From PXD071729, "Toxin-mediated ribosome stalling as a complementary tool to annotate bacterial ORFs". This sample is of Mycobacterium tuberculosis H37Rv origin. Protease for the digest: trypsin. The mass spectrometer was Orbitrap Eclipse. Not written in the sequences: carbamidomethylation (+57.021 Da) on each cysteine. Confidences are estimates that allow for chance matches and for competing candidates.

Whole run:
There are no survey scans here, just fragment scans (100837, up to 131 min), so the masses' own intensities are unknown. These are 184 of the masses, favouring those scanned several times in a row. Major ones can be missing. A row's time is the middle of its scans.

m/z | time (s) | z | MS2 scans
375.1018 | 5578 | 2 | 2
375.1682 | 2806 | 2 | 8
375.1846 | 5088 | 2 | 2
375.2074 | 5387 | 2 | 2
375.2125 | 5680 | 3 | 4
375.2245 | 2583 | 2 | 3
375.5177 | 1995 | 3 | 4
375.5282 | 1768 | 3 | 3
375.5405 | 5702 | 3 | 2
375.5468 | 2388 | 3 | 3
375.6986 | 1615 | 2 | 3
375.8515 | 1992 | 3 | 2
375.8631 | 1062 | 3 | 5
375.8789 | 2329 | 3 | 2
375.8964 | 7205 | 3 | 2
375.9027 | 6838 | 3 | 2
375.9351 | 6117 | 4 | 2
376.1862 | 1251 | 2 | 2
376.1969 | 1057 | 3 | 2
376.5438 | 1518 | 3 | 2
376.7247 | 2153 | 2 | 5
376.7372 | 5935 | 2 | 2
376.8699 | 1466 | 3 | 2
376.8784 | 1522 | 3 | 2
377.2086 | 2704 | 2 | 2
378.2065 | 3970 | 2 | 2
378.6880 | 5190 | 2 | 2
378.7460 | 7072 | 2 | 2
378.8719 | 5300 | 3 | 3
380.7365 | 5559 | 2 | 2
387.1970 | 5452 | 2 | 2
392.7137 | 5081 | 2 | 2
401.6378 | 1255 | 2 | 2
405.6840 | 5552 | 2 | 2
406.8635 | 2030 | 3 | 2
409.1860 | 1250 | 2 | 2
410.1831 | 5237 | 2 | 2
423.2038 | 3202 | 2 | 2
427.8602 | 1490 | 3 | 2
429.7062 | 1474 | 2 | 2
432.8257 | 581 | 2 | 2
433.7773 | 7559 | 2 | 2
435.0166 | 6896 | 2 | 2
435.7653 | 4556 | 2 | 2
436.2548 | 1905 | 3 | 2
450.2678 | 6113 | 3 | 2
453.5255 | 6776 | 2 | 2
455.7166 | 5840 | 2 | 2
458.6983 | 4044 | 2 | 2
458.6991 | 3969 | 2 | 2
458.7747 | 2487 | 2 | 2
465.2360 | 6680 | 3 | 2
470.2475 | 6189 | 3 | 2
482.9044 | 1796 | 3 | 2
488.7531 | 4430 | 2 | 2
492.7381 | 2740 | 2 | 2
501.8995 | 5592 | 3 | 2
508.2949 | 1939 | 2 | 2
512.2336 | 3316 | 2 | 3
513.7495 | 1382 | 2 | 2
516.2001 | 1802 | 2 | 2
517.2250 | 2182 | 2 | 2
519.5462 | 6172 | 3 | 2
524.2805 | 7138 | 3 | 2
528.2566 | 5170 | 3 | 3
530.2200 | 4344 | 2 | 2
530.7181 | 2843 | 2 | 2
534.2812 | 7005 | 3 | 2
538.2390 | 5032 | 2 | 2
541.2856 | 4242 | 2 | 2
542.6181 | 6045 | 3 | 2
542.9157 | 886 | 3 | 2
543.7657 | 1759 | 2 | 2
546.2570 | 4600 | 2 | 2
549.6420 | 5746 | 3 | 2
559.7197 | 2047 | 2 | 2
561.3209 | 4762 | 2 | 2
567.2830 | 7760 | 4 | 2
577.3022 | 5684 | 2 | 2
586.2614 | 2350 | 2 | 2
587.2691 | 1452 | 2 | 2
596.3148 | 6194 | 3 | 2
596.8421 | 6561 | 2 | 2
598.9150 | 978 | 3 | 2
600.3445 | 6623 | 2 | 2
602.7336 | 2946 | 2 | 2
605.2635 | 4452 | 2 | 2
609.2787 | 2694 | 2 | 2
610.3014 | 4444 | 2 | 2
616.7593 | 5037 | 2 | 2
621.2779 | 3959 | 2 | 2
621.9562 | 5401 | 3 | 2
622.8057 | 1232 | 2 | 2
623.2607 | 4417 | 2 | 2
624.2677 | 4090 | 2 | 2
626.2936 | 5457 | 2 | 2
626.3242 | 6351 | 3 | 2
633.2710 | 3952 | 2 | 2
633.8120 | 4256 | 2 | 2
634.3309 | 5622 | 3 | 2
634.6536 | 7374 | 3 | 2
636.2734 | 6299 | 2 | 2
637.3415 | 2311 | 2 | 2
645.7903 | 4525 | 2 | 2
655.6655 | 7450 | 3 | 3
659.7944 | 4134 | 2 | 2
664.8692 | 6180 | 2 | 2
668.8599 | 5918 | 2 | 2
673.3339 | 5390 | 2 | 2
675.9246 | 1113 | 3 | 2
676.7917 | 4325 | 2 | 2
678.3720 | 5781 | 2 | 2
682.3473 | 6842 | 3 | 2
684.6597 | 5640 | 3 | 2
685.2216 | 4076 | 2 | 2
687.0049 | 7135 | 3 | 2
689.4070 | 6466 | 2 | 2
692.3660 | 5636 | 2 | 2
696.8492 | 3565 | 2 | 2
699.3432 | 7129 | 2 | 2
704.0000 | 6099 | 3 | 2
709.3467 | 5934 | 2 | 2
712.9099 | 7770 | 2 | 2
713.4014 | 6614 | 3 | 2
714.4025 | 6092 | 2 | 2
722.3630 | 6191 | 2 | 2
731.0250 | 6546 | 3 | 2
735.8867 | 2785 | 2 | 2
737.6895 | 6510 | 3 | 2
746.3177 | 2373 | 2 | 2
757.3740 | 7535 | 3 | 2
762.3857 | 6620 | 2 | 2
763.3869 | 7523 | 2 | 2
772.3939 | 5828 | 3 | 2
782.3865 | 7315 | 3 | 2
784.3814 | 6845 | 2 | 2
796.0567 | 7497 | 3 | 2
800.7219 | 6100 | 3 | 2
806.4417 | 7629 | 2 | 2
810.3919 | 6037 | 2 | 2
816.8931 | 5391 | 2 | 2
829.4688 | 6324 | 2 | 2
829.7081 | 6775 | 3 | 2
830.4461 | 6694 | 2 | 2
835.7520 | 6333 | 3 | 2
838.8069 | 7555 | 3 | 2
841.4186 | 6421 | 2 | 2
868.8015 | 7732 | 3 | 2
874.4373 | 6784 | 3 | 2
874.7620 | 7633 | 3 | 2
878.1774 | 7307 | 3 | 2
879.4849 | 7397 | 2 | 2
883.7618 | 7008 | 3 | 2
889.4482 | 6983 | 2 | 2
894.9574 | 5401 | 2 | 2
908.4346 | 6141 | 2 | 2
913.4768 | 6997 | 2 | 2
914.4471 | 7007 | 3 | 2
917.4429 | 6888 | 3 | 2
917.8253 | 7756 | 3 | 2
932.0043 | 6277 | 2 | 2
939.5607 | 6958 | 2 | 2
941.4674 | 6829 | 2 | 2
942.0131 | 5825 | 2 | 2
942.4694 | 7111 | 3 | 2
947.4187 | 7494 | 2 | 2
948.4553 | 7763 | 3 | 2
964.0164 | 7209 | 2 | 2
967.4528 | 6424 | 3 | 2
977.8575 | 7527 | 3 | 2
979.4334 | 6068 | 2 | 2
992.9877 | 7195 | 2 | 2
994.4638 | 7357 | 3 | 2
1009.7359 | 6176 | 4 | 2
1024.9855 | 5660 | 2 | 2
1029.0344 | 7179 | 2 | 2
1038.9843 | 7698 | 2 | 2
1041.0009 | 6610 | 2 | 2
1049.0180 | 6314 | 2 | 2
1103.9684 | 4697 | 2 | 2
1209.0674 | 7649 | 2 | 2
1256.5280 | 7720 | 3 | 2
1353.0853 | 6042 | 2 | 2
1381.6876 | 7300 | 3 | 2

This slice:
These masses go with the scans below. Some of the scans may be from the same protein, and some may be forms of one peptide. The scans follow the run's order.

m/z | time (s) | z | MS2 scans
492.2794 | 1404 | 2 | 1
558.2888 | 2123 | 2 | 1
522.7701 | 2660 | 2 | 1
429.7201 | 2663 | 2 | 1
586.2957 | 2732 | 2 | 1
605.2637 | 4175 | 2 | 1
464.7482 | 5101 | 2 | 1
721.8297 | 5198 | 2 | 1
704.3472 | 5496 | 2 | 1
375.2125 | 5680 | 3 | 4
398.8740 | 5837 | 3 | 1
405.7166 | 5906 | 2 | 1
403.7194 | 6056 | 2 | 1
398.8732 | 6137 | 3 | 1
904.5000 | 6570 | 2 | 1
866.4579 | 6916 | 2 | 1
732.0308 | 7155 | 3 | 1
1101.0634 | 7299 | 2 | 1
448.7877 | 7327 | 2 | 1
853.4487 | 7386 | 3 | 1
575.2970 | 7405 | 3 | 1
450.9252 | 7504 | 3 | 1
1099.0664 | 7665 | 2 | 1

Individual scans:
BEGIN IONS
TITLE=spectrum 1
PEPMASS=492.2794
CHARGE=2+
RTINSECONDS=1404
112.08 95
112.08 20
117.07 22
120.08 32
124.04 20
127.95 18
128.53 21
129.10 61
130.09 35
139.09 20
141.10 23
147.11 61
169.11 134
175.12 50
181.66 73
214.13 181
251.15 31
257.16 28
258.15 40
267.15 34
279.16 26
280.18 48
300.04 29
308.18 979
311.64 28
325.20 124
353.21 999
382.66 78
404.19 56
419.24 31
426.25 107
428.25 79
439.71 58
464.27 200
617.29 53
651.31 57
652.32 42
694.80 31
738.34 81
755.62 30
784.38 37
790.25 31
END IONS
Labelled peaks: -
What it could be: unassigned

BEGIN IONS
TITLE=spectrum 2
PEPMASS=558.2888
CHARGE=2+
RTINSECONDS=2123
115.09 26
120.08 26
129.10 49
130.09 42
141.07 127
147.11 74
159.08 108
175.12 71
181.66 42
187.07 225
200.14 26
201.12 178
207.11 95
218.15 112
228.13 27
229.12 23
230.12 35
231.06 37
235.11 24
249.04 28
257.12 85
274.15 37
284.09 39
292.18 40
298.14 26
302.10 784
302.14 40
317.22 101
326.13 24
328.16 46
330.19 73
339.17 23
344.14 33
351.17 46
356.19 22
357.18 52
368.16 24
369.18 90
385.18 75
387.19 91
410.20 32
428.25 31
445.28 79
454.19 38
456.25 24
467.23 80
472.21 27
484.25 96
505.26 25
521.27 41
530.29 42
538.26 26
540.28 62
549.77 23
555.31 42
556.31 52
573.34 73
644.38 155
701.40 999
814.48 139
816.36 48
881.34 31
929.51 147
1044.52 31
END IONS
Labelled peaks:
129.10 → y1-H2O
130.09 → y1-NH3
147.11 → y1
159.08 → a2
187.07 → b2
200.14 → y2-H2O
201.12 → y2-NH3
218.15 → y2
228.13 → QV internal
229.12 → DL internal
231.06 → DD internal
257.12 → QQ internal
284.09 → b3-H2O
302.10 → b3
317.22 → y3
328.16 → AQQ internal
344.14 → DDL internal
356.19 → QQV internal
357.18 → DLGA internal
385.18 → GAQQ internal
428.25 → y4-NH3
445.28 → y4
456.25 → y9-H2O++
472.21 → b5
549.77 → p-NH3++
556.31 → y5-NH3
573.34 → y5
644.38 → y6
701.40 → y7
814.48 → y8
929.51 → y9
What it could be:
* ADDLGAQQVAK [99%]

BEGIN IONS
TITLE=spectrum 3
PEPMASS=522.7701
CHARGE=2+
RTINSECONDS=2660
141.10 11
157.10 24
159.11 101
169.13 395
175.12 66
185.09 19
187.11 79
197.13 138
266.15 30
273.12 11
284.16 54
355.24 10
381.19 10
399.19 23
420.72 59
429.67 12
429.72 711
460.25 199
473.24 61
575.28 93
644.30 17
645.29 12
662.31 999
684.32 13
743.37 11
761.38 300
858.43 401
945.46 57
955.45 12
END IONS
Labelled peaks:
157.10 → SP-CO internal
159.11 → a2
169.13 → PV-CO internal
175.12 → y1
185.09 → SP internal
187.11 → b2
197.13 → PV internal
266.15 → b3-H2O
273.12 → y2-NH3
284.16 → b3
381.19 → y7++
399.19 → PVSD internal
420.72 → y8-H2O++
429.72 → y8++
460.25 → y4
473.24 → y9++
575.28 → y5
644.30 → y6-H2O
645.29 → y6-NH3
662.31 → y6
743.37 → y7-H2O
761.38 → y7
858.43 → y8
945.46 → y9
What it could be:
* VSPVSDGLDR [99%]

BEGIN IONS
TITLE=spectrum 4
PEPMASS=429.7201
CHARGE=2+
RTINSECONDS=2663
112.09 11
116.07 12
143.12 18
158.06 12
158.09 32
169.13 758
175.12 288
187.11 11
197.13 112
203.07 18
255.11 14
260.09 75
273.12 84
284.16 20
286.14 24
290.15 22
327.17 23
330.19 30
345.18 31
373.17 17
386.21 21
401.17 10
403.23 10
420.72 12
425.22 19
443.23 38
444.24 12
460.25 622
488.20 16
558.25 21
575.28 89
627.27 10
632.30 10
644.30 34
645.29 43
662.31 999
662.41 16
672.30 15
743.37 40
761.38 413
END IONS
Compared with scan 3, this peptide measures about 186.10 Da lighter. The peaks in common include scan 3's y1, y4, y5, y6 and y7.
Labelled peaks:
112.09 → imm R-NH3
158.09 → y1-NH3
169.13 → a2
175.12 → y1
187.11 → VS internal
197.13 → b2
203.07 → SD internal
260.09 → SDG internal
273.12 → y2-NH3
284.16 → b3
286.14 → DGL internal
290.15 → y2
373.17 → SDGL internal
386.21 → y3-NH3
401.17 → DGLD internal
403.23 → y3
420.72 → p-H2O++
443.23 → y4-NH3
460.25 → y4
558.25 → y5-NH3
575.28 → y5
644.30 → y6-H2O
645.29 → y6-NH3
662.31 → y6
743.37 → y7-H2O
761.38 → y7
What it could be:
* PVSDGLDR [99%]

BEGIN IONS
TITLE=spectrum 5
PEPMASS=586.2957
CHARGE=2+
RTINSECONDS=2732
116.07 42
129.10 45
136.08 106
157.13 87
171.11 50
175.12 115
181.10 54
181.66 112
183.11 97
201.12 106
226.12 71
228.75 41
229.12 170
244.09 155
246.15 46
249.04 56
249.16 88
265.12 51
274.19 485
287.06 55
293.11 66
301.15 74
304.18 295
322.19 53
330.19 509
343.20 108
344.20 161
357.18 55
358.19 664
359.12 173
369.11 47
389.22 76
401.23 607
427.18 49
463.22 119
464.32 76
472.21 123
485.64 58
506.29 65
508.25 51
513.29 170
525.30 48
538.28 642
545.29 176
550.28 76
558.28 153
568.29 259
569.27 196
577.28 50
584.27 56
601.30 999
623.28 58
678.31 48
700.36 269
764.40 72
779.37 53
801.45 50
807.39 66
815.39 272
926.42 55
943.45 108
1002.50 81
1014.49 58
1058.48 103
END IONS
Labelled peaks: -
What it could be: unknown

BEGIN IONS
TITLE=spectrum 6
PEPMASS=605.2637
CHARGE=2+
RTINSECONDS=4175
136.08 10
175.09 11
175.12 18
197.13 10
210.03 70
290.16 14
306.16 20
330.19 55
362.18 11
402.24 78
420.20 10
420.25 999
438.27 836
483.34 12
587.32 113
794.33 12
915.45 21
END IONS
Labelled peaks:
175.12 → y1
306.16 → y2
794.33 → y6
What it could be:
* VGMQQNMDMR [90%]

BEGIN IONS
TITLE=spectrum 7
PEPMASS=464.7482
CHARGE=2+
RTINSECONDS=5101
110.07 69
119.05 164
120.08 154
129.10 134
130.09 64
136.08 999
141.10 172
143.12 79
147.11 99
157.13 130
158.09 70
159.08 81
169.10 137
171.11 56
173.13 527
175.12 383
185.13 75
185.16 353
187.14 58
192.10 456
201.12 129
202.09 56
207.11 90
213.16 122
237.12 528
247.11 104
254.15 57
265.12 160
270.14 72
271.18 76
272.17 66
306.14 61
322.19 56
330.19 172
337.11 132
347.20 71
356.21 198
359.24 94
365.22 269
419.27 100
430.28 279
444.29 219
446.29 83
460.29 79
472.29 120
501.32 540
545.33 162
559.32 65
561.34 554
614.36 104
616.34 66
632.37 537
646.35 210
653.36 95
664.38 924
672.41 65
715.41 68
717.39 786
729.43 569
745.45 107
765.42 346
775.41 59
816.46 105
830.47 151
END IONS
Labelled peaks:
136.08 → imm Y
158.09 → y1-NH3
175.12 → y1
237.12 → a2
247.11 → b2-H2O
265.12 → b2
271.18 → y2-NH3
306.14 → YAA internal
359.24 → y3
430.28 → y4
501.32 → y5
664.38 → y6
765.42 → y7
What it could be:
* YTYAAALR [99%]

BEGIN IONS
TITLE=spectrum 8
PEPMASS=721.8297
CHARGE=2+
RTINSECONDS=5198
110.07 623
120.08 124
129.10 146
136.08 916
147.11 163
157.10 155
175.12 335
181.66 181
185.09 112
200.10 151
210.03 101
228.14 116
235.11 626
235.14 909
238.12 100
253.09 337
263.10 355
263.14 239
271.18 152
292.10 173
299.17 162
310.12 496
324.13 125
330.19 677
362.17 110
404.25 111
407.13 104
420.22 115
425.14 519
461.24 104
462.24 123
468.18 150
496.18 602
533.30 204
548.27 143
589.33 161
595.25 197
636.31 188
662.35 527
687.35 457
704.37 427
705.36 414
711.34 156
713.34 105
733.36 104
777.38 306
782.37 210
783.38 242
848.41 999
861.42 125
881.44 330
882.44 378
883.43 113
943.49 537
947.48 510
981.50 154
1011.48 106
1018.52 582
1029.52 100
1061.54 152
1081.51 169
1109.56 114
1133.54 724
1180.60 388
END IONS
Labelled peaks:
110.07 → imm H
175.12 → y1
292.10 → b3-H2O
310.12 → b3
324.13 → HDA internal
407.13 → b4-H2O
420.22 → y4
425.14 → b4
468.18 → a5
496.18 → b5
533.30 → y5
595.25 → b6
662.35 → y6
777.38 → y7
848.41 → y8
947.48 → y9
1018.52 → y10
1133.54 → y11
What it could be:
* DGHDAVADEIASSR [99%]
Probable second peptide in the scan: YVAGAVVAYSNEAK, 2+, precursor 721.37. Ions: y1 147.11, b2 263.14, y4 461.24, b5 462.24, y5 548.27, y7 782.37, y8 881.44, b10 981.50

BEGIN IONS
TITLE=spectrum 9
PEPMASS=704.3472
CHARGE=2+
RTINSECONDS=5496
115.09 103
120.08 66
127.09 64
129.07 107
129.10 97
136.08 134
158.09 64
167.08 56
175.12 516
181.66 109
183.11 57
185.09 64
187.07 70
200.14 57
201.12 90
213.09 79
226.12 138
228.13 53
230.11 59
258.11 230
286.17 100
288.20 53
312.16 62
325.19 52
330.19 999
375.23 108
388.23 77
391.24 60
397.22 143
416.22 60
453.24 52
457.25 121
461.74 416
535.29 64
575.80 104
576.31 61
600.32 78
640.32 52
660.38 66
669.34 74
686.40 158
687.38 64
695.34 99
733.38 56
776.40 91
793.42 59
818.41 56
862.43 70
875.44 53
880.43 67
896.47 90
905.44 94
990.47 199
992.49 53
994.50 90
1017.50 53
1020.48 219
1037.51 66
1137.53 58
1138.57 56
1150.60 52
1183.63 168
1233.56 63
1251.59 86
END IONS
Labelled peaks:
129.07 → b2
136.08 → imm Y
158.09 → y1-NH3
175.12 → y1
230.11 → a3
258.11 → b3
397.22 → y6++
453.24 → y7-NH3++
461.74 → y7++
575.80 → y9++
640.32 → y10++
695.34 → p-H2O++
776.40 → y6-NH3
793.42 → y6
905.44 → y7-NH3
1020.48 → y8-NH3
1037.51 → y8
1150.60 → y9
1233.56 → b11
What it could be:
* AGEIDEAEYVRR [99%]

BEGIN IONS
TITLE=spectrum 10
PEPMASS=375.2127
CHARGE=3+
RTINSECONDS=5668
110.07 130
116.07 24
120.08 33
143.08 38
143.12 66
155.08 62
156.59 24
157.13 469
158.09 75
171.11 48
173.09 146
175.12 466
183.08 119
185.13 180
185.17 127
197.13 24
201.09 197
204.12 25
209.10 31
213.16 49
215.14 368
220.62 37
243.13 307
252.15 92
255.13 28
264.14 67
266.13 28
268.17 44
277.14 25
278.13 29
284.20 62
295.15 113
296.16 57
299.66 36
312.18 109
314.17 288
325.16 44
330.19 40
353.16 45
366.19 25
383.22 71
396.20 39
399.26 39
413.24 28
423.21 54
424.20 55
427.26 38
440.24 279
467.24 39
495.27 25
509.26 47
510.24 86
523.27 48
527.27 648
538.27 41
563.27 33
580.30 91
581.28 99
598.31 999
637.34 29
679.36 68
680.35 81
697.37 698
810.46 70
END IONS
Labelled peaks:
110.07 → imm H
143.12 → VA-CO internal
156.59 → y2++
157.13 → AI-CO internal
158.09 → y1-NH3
171.11 → VA internal
173.09 → EA-CO internal
175.12 → y1
183.08 → EA-H2O internal
185.13 → AI internal
185.17 → IV-CO internal
201.09 → EA internal
209.10 → AH internal
213.16 → IV internal
215.14 → a2
220.62 → y4++
243.13 → b2
255.13 → y5-H2O++
264.14 → y5++
266.13 → GAH internal
284.20 → AIV internal
295.15 → y2-NH3
296.16 → b3-H2O
299.66 → y6++
312.18 → y2
314.17 → b3
353.16 → SGAH internal
366.19 → y3-NH3
383.22 → y3
399.26 → a4
413.24 → EAIV internal
423.21 → y4-NH3
427.26 → b4
440.24 → y4
509.26 → y5-H2O
510.24 → y5-NH3
527.27 → y5
580.30 → y6-H2O
581.28 → y6-NH3
598.31 → y6
679.36 → y7-H2O
680.35 → y7-NH3
697.37 → y7
810.46 → y8
What it could be:
* IEAIVASGAHR [99%]

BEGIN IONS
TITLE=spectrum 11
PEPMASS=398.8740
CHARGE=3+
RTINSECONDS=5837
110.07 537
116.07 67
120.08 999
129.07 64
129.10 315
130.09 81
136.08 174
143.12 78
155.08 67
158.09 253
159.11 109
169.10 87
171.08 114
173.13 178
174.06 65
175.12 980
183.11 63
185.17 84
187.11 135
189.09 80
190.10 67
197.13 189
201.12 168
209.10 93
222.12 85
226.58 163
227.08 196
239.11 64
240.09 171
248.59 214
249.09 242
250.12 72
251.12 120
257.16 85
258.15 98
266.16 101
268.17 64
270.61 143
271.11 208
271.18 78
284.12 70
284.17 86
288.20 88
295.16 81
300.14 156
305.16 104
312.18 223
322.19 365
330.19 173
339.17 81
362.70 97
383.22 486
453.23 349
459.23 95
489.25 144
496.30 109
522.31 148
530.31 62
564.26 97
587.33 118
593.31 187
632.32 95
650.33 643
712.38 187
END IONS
Labelled peaks:
110.07 → imm H
158.09 → y1-NH3
175.12 → y1
189.09 → a2
295.16 → y2-NH3
312.18 → y2
322.19 → IAH internal
383.22 → y3
496.30 → y4
712.38 → y6
What it could be:
* DTHKSEIAHR selected as M+1 [75%]
* anything else [25%]

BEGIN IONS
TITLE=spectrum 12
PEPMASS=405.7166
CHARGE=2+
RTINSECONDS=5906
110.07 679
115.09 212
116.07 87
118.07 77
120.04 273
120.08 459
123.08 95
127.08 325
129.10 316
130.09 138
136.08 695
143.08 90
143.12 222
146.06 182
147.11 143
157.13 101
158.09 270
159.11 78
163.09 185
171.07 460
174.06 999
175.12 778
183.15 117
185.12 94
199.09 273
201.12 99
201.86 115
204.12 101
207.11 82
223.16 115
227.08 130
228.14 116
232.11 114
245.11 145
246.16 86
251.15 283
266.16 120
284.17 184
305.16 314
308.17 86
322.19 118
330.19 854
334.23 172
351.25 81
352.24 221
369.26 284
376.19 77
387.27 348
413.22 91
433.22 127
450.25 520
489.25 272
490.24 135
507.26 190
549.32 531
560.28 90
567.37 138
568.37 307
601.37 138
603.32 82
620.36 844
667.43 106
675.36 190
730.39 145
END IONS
Labelled peaks:
120.08 → imm F
158.09 → y1-NH3
163.09 → a1
175.12 → y1
228.14 → AVG internal
305.16 → y2-NH3
322.19 → y2
433.22 → y4-NH3
450.25 → y4
489.25 → b5
549.32 → y5
620.36 → y6
What it could be:
* W(kyn)AVGAFR [90%]

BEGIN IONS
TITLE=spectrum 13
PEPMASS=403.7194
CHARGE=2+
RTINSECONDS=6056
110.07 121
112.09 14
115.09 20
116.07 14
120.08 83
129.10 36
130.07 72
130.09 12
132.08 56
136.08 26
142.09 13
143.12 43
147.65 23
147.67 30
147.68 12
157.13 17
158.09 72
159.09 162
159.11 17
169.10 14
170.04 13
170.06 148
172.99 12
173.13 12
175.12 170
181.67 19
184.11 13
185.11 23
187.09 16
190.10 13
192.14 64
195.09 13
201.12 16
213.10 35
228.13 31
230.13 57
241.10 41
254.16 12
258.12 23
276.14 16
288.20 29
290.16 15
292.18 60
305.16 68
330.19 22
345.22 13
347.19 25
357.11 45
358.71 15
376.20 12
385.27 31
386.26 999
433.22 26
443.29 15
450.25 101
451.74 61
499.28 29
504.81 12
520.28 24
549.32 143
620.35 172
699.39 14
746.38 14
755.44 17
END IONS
Compared with scan 12, the neutral mass is about 3.99 Da lighter. Shared peaks include scan 12's y1, y4, y5 and y6.
Labelled peaks:
112.09 → imm R-NH3
120.08 → imm F
158.09 → y1-NH3
159.09 → imm W
175.12 → y1
228.13 → AVG internal
230.13 → a2
258.12 → b2
276.14 → GAF internal
305.16 → y2-NH3
376.20 → y3-NH3
433.22 → y4-NH3
450.25 → y4
549.32 → y5
620.35 → y6
What it could be:
* WAVGAFR [99%]

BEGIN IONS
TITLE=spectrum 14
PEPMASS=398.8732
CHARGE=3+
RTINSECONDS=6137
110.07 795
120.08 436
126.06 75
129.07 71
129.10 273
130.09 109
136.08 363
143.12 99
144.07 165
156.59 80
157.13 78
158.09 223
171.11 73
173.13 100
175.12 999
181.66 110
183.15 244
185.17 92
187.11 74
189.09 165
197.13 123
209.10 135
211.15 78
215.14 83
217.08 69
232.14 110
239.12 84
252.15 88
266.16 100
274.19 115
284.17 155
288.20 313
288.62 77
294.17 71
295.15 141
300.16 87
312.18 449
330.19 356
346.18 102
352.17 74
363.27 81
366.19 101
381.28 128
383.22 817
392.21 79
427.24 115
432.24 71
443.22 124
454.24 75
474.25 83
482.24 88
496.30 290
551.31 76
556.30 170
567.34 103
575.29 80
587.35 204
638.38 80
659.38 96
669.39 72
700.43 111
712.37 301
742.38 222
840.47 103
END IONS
Labelled peaks:
110.07 → imm H
156.59 → y2++
158.09 → y1-NH3
175.12 → y1
189.09 → a2
209.10 → AH internal
217.08 → b2
239.12 → TH internal
266.16 → HK internal
294.17 → y2-H2O
295.15 → y2-NH3
312.18 → y2
366.19 → y3-NH3
383.22 → y3
454.24 → a4
482.24 → b4
496.30 → y4
712.37 → y6
840.47 → y7
What it could be:
* DTHKSEIAHR selected as M+1 [80%]
* (pyro)-QQAVM(ox)AALAHR [10%]

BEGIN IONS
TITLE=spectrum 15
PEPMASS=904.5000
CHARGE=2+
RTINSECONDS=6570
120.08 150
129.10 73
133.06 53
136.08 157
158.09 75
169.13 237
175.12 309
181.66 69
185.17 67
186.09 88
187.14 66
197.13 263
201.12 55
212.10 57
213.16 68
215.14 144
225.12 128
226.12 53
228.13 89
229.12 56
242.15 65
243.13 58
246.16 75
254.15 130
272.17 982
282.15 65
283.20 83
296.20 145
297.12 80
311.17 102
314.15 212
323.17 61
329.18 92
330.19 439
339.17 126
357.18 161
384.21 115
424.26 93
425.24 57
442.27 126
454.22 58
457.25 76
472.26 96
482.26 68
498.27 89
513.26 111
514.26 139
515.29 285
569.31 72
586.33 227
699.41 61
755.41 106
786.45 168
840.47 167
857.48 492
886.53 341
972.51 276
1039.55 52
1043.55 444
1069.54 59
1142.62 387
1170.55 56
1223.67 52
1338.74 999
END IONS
Labelled peaks:
158.09 → y1-NH3
169.13 → PV-CO internal
175.12 → y1
197.13 → PV internal
201.12 → SI internal
215.14 → a2
225.12 → b2-H2O
226.12 → APG internal
228.13 → LGG internal
243.13 → b2
282.15 → b3-H2O
296.20 → PVV internal
329.18 → a4
339.17 → b4-H2O
357.18 → b4
482.26 → PVVAD internal
498.27 → y5-NH3
515.29 → y5
569.31 → y6-NH3
586.33 → y6
699.41 → y7
786.45 → y8
857.48 → y9
972.51 → y10
1043.55 → y11
1142.62 → y12
1223.67 → y13-H2O
1338.74 → y14
What it could be:
* ELGGLPVVADASIAPGSVR [99%]

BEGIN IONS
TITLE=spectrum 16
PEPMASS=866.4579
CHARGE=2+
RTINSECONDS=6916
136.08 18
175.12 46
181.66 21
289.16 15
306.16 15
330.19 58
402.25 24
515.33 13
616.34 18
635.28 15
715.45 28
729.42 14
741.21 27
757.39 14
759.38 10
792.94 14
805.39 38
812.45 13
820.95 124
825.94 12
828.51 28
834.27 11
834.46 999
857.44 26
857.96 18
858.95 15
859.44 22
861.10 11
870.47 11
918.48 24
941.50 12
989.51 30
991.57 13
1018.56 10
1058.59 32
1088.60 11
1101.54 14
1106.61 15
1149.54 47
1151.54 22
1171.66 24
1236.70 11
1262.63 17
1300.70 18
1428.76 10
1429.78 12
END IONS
Labelled peaks:
175.12 → y1
616.34 → y5
729.42 → y6
792.94 → y13++
834.46 → p-CH4SO++
857.44 → p-H2O++
857.96 → p-NH3++
1058.59 → y9
1171.66 → y10
1236.70 → b11-CH4SO
1300.70 → b11
1428.76 → b12
What it could be:
* M(ox)RQEITEVIALQER [90%]
Probable second peptide in the scan: YGM(ox)TLCALGIAEEMR, 2+, precursor 865.90. Ions: y2 306.16, y5 635.28, y7 805.39, y8 918.48, y9 989.51, y10 1149.54, y11 1262.63

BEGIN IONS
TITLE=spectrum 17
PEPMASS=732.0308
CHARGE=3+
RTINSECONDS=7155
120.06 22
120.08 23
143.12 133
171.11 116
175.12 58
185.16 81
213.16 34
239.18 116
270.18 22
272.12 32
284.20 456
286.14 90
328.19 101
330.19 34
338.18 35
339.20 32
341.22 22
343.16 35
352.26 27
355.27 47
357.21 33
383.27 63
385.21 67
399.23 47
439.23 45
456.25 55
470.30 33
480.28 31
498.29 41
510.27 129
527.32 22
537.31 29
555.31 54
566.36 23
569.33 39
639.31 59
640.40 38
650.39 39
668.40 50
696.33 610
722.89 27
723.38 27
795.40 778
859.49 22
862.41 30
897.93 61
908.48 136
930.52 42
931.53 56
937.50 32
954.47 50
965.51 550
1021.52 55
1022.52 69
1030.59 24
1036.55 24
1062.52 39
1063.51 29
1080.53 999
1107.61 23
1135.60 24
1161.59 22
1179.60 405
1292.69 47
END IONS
Labelled peaks:
175.12 → y1
286.14 → b3
399.23 → b4
862.41 → y16++
897.93 → y17++
954.47 → y18++
What it could be:
* DAVIAMSDRPHPTEADVAAAR selected as M+1 [35%]
* anything else [65%]

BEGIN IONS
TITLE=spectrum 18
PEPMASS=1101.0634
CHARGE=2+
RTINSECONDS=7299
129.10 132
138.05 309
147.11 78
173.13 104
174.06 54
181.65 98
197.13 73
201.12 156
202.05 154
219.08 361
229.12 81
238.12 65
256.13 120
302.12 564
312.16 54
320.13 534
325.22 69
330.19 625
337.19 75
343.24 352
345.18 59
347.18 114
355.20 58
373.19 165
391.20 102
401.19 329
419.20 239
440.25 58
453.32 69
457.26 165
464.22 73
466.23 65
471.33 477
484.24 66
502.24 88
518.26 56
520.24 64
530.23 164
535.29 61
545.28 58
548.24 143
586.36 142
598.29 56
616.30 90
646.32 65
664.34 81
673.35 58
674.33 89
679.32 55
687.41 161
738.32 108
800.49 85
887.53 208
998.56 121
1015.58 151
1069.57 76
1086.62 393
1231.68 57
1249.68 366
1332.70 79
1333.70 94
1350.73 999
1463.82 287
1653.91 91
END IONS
Labelled peaks:
129.10 → y1-H2O
147.11 → y1
173.13 → TV-CO internal
197.13 → PV internal
201.12 → TV internal
219.08 → b2
229.12 → VE internal
256.13 → b3-CH4SO
302.12 → b3-H2O
320.13 → b3
325.22 → y3-H2O
343.24 → y3
345.18 → TDK internal
355.20 → b4-CH4SO
391.20 → a4
401.19 → b4-H2O
419.20 → b4
440.25 → DKPV internal
453.32 → y4-H2O
464.22 → TYAQ internal
471.33 → y4
484.24 → b5-CH4SO
520.24 → a5
530.23 → b5-H2O
548.24 → b5
586.36 → y5
687.41 → y6
738.32 → b6
800.49 → y7
887.53 → y8
998.56 → y9-NH3
1015.58 → y9
1086.62 → y10
1231.68 → y11-H2O
1249.68 → y11
1333.70 → y12-NH3
1350.73 → y12
1463.82 → y13
1653.91 → y14
What it could be:
* AM(ox)TVEW(kyn)ITYAQSLTDKPVK [90%]

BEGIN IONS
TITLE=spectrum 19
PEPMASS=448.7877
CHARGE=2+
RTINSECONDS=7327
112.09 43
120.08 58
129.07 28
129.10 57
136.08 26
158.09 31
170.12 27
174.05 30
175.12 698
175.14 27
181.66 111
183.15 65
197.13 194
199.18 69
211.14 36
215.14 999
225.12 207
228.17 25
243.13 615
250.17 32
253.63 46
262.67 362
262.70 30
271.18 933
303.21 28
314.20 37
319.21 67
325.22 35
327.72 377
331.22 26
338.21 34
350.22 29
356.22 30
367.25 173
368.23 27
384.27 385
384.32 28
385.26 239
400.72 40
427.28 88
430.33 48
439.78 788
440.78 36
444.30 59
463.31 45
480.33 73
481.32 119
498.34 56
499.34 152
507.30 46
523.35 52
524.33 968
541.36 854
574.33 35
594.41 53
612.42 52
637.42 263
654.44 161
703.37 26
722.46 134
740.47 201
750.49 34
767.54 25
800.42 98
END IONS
Labelled peaks:
112.09 → imm R-NH3
158.09 → y1-NH3
175.12 → y1
183.15 → LP-CO internal
211.14 → LP internal
215.14 → a2
225.12 → b2-H2O
243.13 → b2
262.67 → y4-NH3++
271.18 → y4++
314.20 → y2-NH3
319.21 → y5-NH3++
327.72 → y5++
331.22 → y2
338.21 → b3-H2O
356.22 → b3
367.25 → PLR internal
384.27 → y6++
427.28 → y3-NH3
439.78 → p-H2O++
444.30 → y3
480.33 → LPLR internal
523.35 → y4-H2O
524.33 → y4-NH3
541.36 → y4
637.42 → y5-NH3
654.44 → y5
722.46 → b6
750.49 → y6-NH3
What it could be:
* ELLPLRR [99%]

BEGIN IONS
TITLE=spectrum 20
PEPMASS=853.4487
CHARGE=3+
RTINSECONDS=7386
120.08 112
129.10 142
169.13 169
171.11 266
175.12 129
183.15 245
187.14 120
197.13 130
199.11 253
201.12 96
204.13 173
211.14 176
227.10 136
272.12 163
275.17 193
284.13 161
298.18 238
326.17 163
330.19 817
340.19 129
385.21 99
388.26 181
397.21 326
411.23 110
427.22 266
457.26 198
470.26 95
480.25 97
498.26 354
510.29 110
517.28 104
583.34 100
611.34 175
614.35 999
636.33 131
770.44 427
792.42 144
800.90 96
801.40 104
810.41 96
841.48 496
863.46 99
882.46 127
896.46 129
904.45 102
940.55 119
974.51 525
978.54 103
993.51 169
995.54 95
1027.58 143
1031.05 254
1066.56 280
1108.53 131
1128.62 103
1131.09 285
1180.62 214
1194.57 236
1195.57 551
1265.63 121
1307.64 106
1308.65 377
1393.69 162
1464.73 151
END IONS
Labelled peaks:
129.10 → y1-H2O
169.13 → PV-CO internal
171.11 → a2
197.13 → PV internal
199.11 → b2
204.13 → y2
227.10 → PE internal
272.12 → GVD internal
275.17 → y3
298.18 → b3
326.17 → PVE internal
340.19 → PEL internal
385.21 → IGVD internal
388.26 → y4
397.21 → PVEA internal
411.23 → PELA internal
427.22 → b4
470.26 → a5
480.25 → b5-H2O
498.26 → b5
510.29 → PVEAI internal
611.34 → b6
614.35 → y6
770.44 → y8
841.48 → y9
882.46 → b9
896.46 → y19++
940.55 → y10
974.51 → y21++
995.54 → b10
1027.58 → y11
1031.05 → y22++
1066.56 → y23++
1128.62 → y12
1131.09 → y24++
1180.62 → y25++
1265.63 → y13
1393.69 → y15
1464.73 → y16
What it could be:
* TPVEAIGVDLVAGADTSVAGVPELAGK + a sodium ion in place of a proton (+21.982 Da) (site open) [90%]

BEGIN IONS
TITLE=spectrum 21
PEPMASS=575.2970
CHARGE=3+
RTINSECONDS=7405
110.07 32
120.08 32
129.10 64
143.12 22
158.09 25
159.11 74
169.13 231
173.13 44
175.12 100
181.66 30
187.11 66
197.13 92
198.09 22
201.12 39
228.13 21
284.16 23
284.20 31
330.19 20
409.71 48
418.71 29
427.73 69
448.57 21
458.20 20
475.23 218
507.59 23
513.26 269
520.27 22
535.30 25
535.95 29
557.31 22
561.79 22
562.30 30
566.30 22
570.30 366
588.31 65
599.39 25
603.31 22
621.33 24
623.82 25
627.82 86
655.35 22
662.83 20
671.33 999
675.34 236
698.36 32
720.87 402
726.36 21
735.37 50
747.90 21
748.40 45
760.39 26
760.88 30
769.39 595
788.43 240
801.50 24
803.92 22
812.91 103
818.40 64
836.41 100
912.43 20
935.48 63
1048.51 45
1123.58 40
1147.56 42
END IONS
Compared with scan 3, the neutral mass is about 679.34 Da heavier. Shared peaks include scan 3's b2, b3 and y1. Shifted by that mass, divided by the ion's charge: scan 3's y7++ to 720.87 (y13++ here), y8++ to 769.39 (y14++ here), y9++ to 812.91 (y15++ here).
Labelled peaks:
120.08 → imm F
158.09 → y1-NH3
159.11 → a2
169.13 → PV-CO internal
175.12 → y1
187.11 → b2
197.13 → PV internal
284.16 → b3
427.73 → y7++
513.26 → y14+++
535.30 → y5
561.79 → y10-NH3++
562.30 → y10-NH3++ M+1
570.30 → y10++
627.82 → y11++
671.33 → y12++
698.36 → y6
720.87 → y13++
760.39 → y14-H2O++
760.88 → y14-NH3++
769.39 → y14++
812.91 → y15++
What it could be:
* VSPVSDGLDRYFAAAR [99%]
Probable second peptide in the scan: KYDLTNTVLSLGQDR, 3+, precursor 574.97. Ions: y4 475.23, b4 520.27, y5 588.31, y6 675.34, b6 735.37, y7 788.43, b7 836.41, b8 935.48

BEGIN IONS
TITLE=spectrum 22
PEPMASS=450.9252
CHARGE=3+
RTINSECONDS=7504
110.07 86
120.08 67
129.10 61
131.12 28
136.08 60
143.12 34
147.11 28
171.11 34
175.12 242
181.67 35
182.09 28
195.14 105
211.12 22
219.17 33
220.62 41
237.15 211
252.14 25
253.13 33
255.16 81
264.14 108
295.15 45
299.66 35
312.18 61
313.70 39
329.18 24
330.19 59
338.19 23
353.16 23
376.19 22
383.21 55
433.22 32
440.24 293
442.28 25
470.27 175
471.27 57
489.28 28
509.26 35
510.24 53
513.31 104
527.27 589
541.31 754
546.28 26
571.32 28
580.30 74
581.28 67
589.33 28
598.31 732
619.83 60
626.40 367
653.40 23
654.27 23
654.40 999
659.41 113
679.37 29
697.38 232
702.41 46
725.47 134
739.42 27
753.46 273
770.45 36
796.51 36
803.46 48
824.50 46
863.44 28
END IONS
Compared with scan 10, this peptide measures about 227.14 Da heavier. Shared peaks include scan 10's y3, y4, y4++, y5, y5++, y6, y6++ and y7. Moved by the same mass: that scan's b2 to 470.27 (b4 here), b3 to 541.31 (b5 here), b4 to 654.40 (b6 here).
Labelled peaks:
110.07 → imm H
143.12 → VA-CO internal
171.11 → VA internal
175.12 → y1
211.12 → b2-NH3
220.62 → y4++
264.14 → y5++
295.15 → y2-NH3
299.66 → y6++
312.18 → y2
353.16 → SGAH internal
383.21 → y3
440.24 → y4
442.28 → a4
470.27 → b4
509.26 → y5-H2O
510.24 → y5-NH3
513.31 → a5
527.27 → y5
541.31 → b5
580.30 → y6-H2O
581.28 → y6-NH3
598.31 → y6
626.40 → a6
654.40 → b6
679.37 → y7-H2O
697.38 → y7
725.47 → a7
753.46 → b7
796.51 → a8
824.50 → b8
What it could be:
* ARIEAIVASGAHR [99%]

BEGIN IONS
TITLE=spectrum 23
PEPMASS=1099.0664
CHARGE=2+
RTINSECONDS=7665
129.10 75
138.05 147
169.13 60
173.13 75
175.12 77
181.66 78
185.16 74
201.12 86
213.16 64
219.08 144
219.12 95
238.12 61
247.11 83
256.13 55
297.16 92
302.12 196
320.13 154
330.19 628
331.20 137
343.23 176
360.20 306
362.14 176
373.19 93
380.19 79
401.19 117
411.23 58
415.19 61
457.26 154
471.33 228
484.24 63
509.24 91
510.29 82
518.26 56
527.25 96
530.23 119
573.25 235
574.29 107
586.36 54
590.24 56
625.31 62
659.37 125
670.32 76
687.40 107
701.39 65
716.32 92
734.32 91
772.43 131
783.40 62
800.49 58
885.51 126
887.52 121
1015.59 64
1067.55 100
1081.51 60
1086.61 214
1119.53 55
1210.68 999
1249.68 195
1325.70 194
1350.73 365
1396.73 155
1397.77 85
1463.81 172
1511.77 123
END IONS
Compared with scan 18, this peptide measures about 3.99 Da lighter. Shared peaks include that scan's y5, y7, y8, y9, y10, y11, y12 and y13. Moved by the same mass: scan 18's b6 to 734.32.
Labelled peaks:
129.10 → y1-H2O
219.08 → b2
256.13 → b3-CH4SO
302.12 → b3-H2O
320.13 → b3
343.23 → y3
401.19 → b4-H2O
471.33 → y4
484.24 → b5-CH4SO
530.23 → b5-H2O
586.36 → y5
670.32 → b6-CH4SO
734.32 → b6
783.40 → b7-CH4SO
800.49 → y7
887.52 → y8
1015.59 → y9
1086.61 → y10
1249.68 → y11
1350.73 → y12
1463.81 → y13
What it could be:
* AM(ox)TVEWITYAQSLTDKPVK [99%]

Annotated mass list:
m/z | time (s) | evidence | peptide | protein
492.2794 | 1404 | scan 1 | unknown | -
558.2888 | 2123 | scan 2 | ADDLGAQQVAK | Conserved protein (CPSA-related protein) (P96872)
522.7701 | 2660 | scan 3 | VSPVSDGLDR | metE
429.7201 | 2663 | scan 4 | PVSDGLDR | metE
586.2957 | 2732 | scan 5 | unknown | -
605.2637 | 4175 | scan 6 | VGMQQNMDMR | corA
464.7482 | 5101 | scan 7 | YTYAAALR | corA
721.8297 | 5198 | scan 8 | DGHDAVADEIASSR | metE
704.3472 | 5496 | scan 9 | AGEIDEAEYVRR | metE
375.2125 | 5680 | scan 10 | IEAIVASGAHR | metE
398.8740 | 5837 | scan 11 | DTHKSEIAHR selected as M+1 (uncertain) | ALB of Bos taurus, a contaminant, if the peptide is right
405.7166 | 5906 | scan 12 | W(kyn)AVGAFR | metE
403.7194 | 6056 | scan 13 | WAVGAFR | metE
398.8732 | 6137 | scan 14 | DTHKSEIAHR selected as M+1 (uncertain) | ALB of Bos taurus, a contaminant, if the peptide is right
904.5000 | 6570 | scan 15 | ELGGLPVVADASIAPGSVR | Conserved protein (CPSA-related protein) (P96872)
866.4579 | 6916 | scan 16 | M(ox)RQEITEVIALQER | metE
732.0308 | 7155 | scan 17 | DAVIAMSDRPHPTEADVAAAR selected as M+1 (only a guess) | cyp143, if the peptide is right
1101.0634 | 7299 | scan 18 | AM(ox)TVEW(kyn)ITYAQSLTDKPVK | metE
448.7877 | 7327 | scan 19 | ELLPLRR | metE
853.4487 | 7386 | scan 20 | TPVEAIGVDLVAGADTSVAGVPELAGK plus a sodium ion in place of a proton (+21.982 Da), site not determined | metE
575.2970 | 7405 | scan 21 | VSPVSDGLDRYFAAAR | metE
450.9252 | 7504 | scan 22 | ARIEAIVASGAHR | metE
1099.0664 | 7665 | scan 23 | AM(ox)TVEWITYAQSLTDKPVK | metE

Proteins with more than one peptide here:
- Scans 2 and 15: 2 peptides of Conserved protein (CPSA-related protein) (Rv3267, P96872). These scans cover residues 413-442 of its 498 residues.
- Scans 3, 4, 8, 9, 10, 12, 13, 16, 18, 19, 20, 21, 22 and 23: 12 peptides of 5-methyltetrahydropteroyltriglutamate--homocysteine methyltransferase (metE, P9WK07). These scans cover residues 91-106, 261-287, 369-382, 401-413, 455-480, 537-555, 611-617 and 626-632 of its 759 residues.
- Scans 6 and 7: 2 peptides of Magnesium transport protein CorA (corA, O50455). These scans cover residues 50-57 and 298-307 of its 366 residues.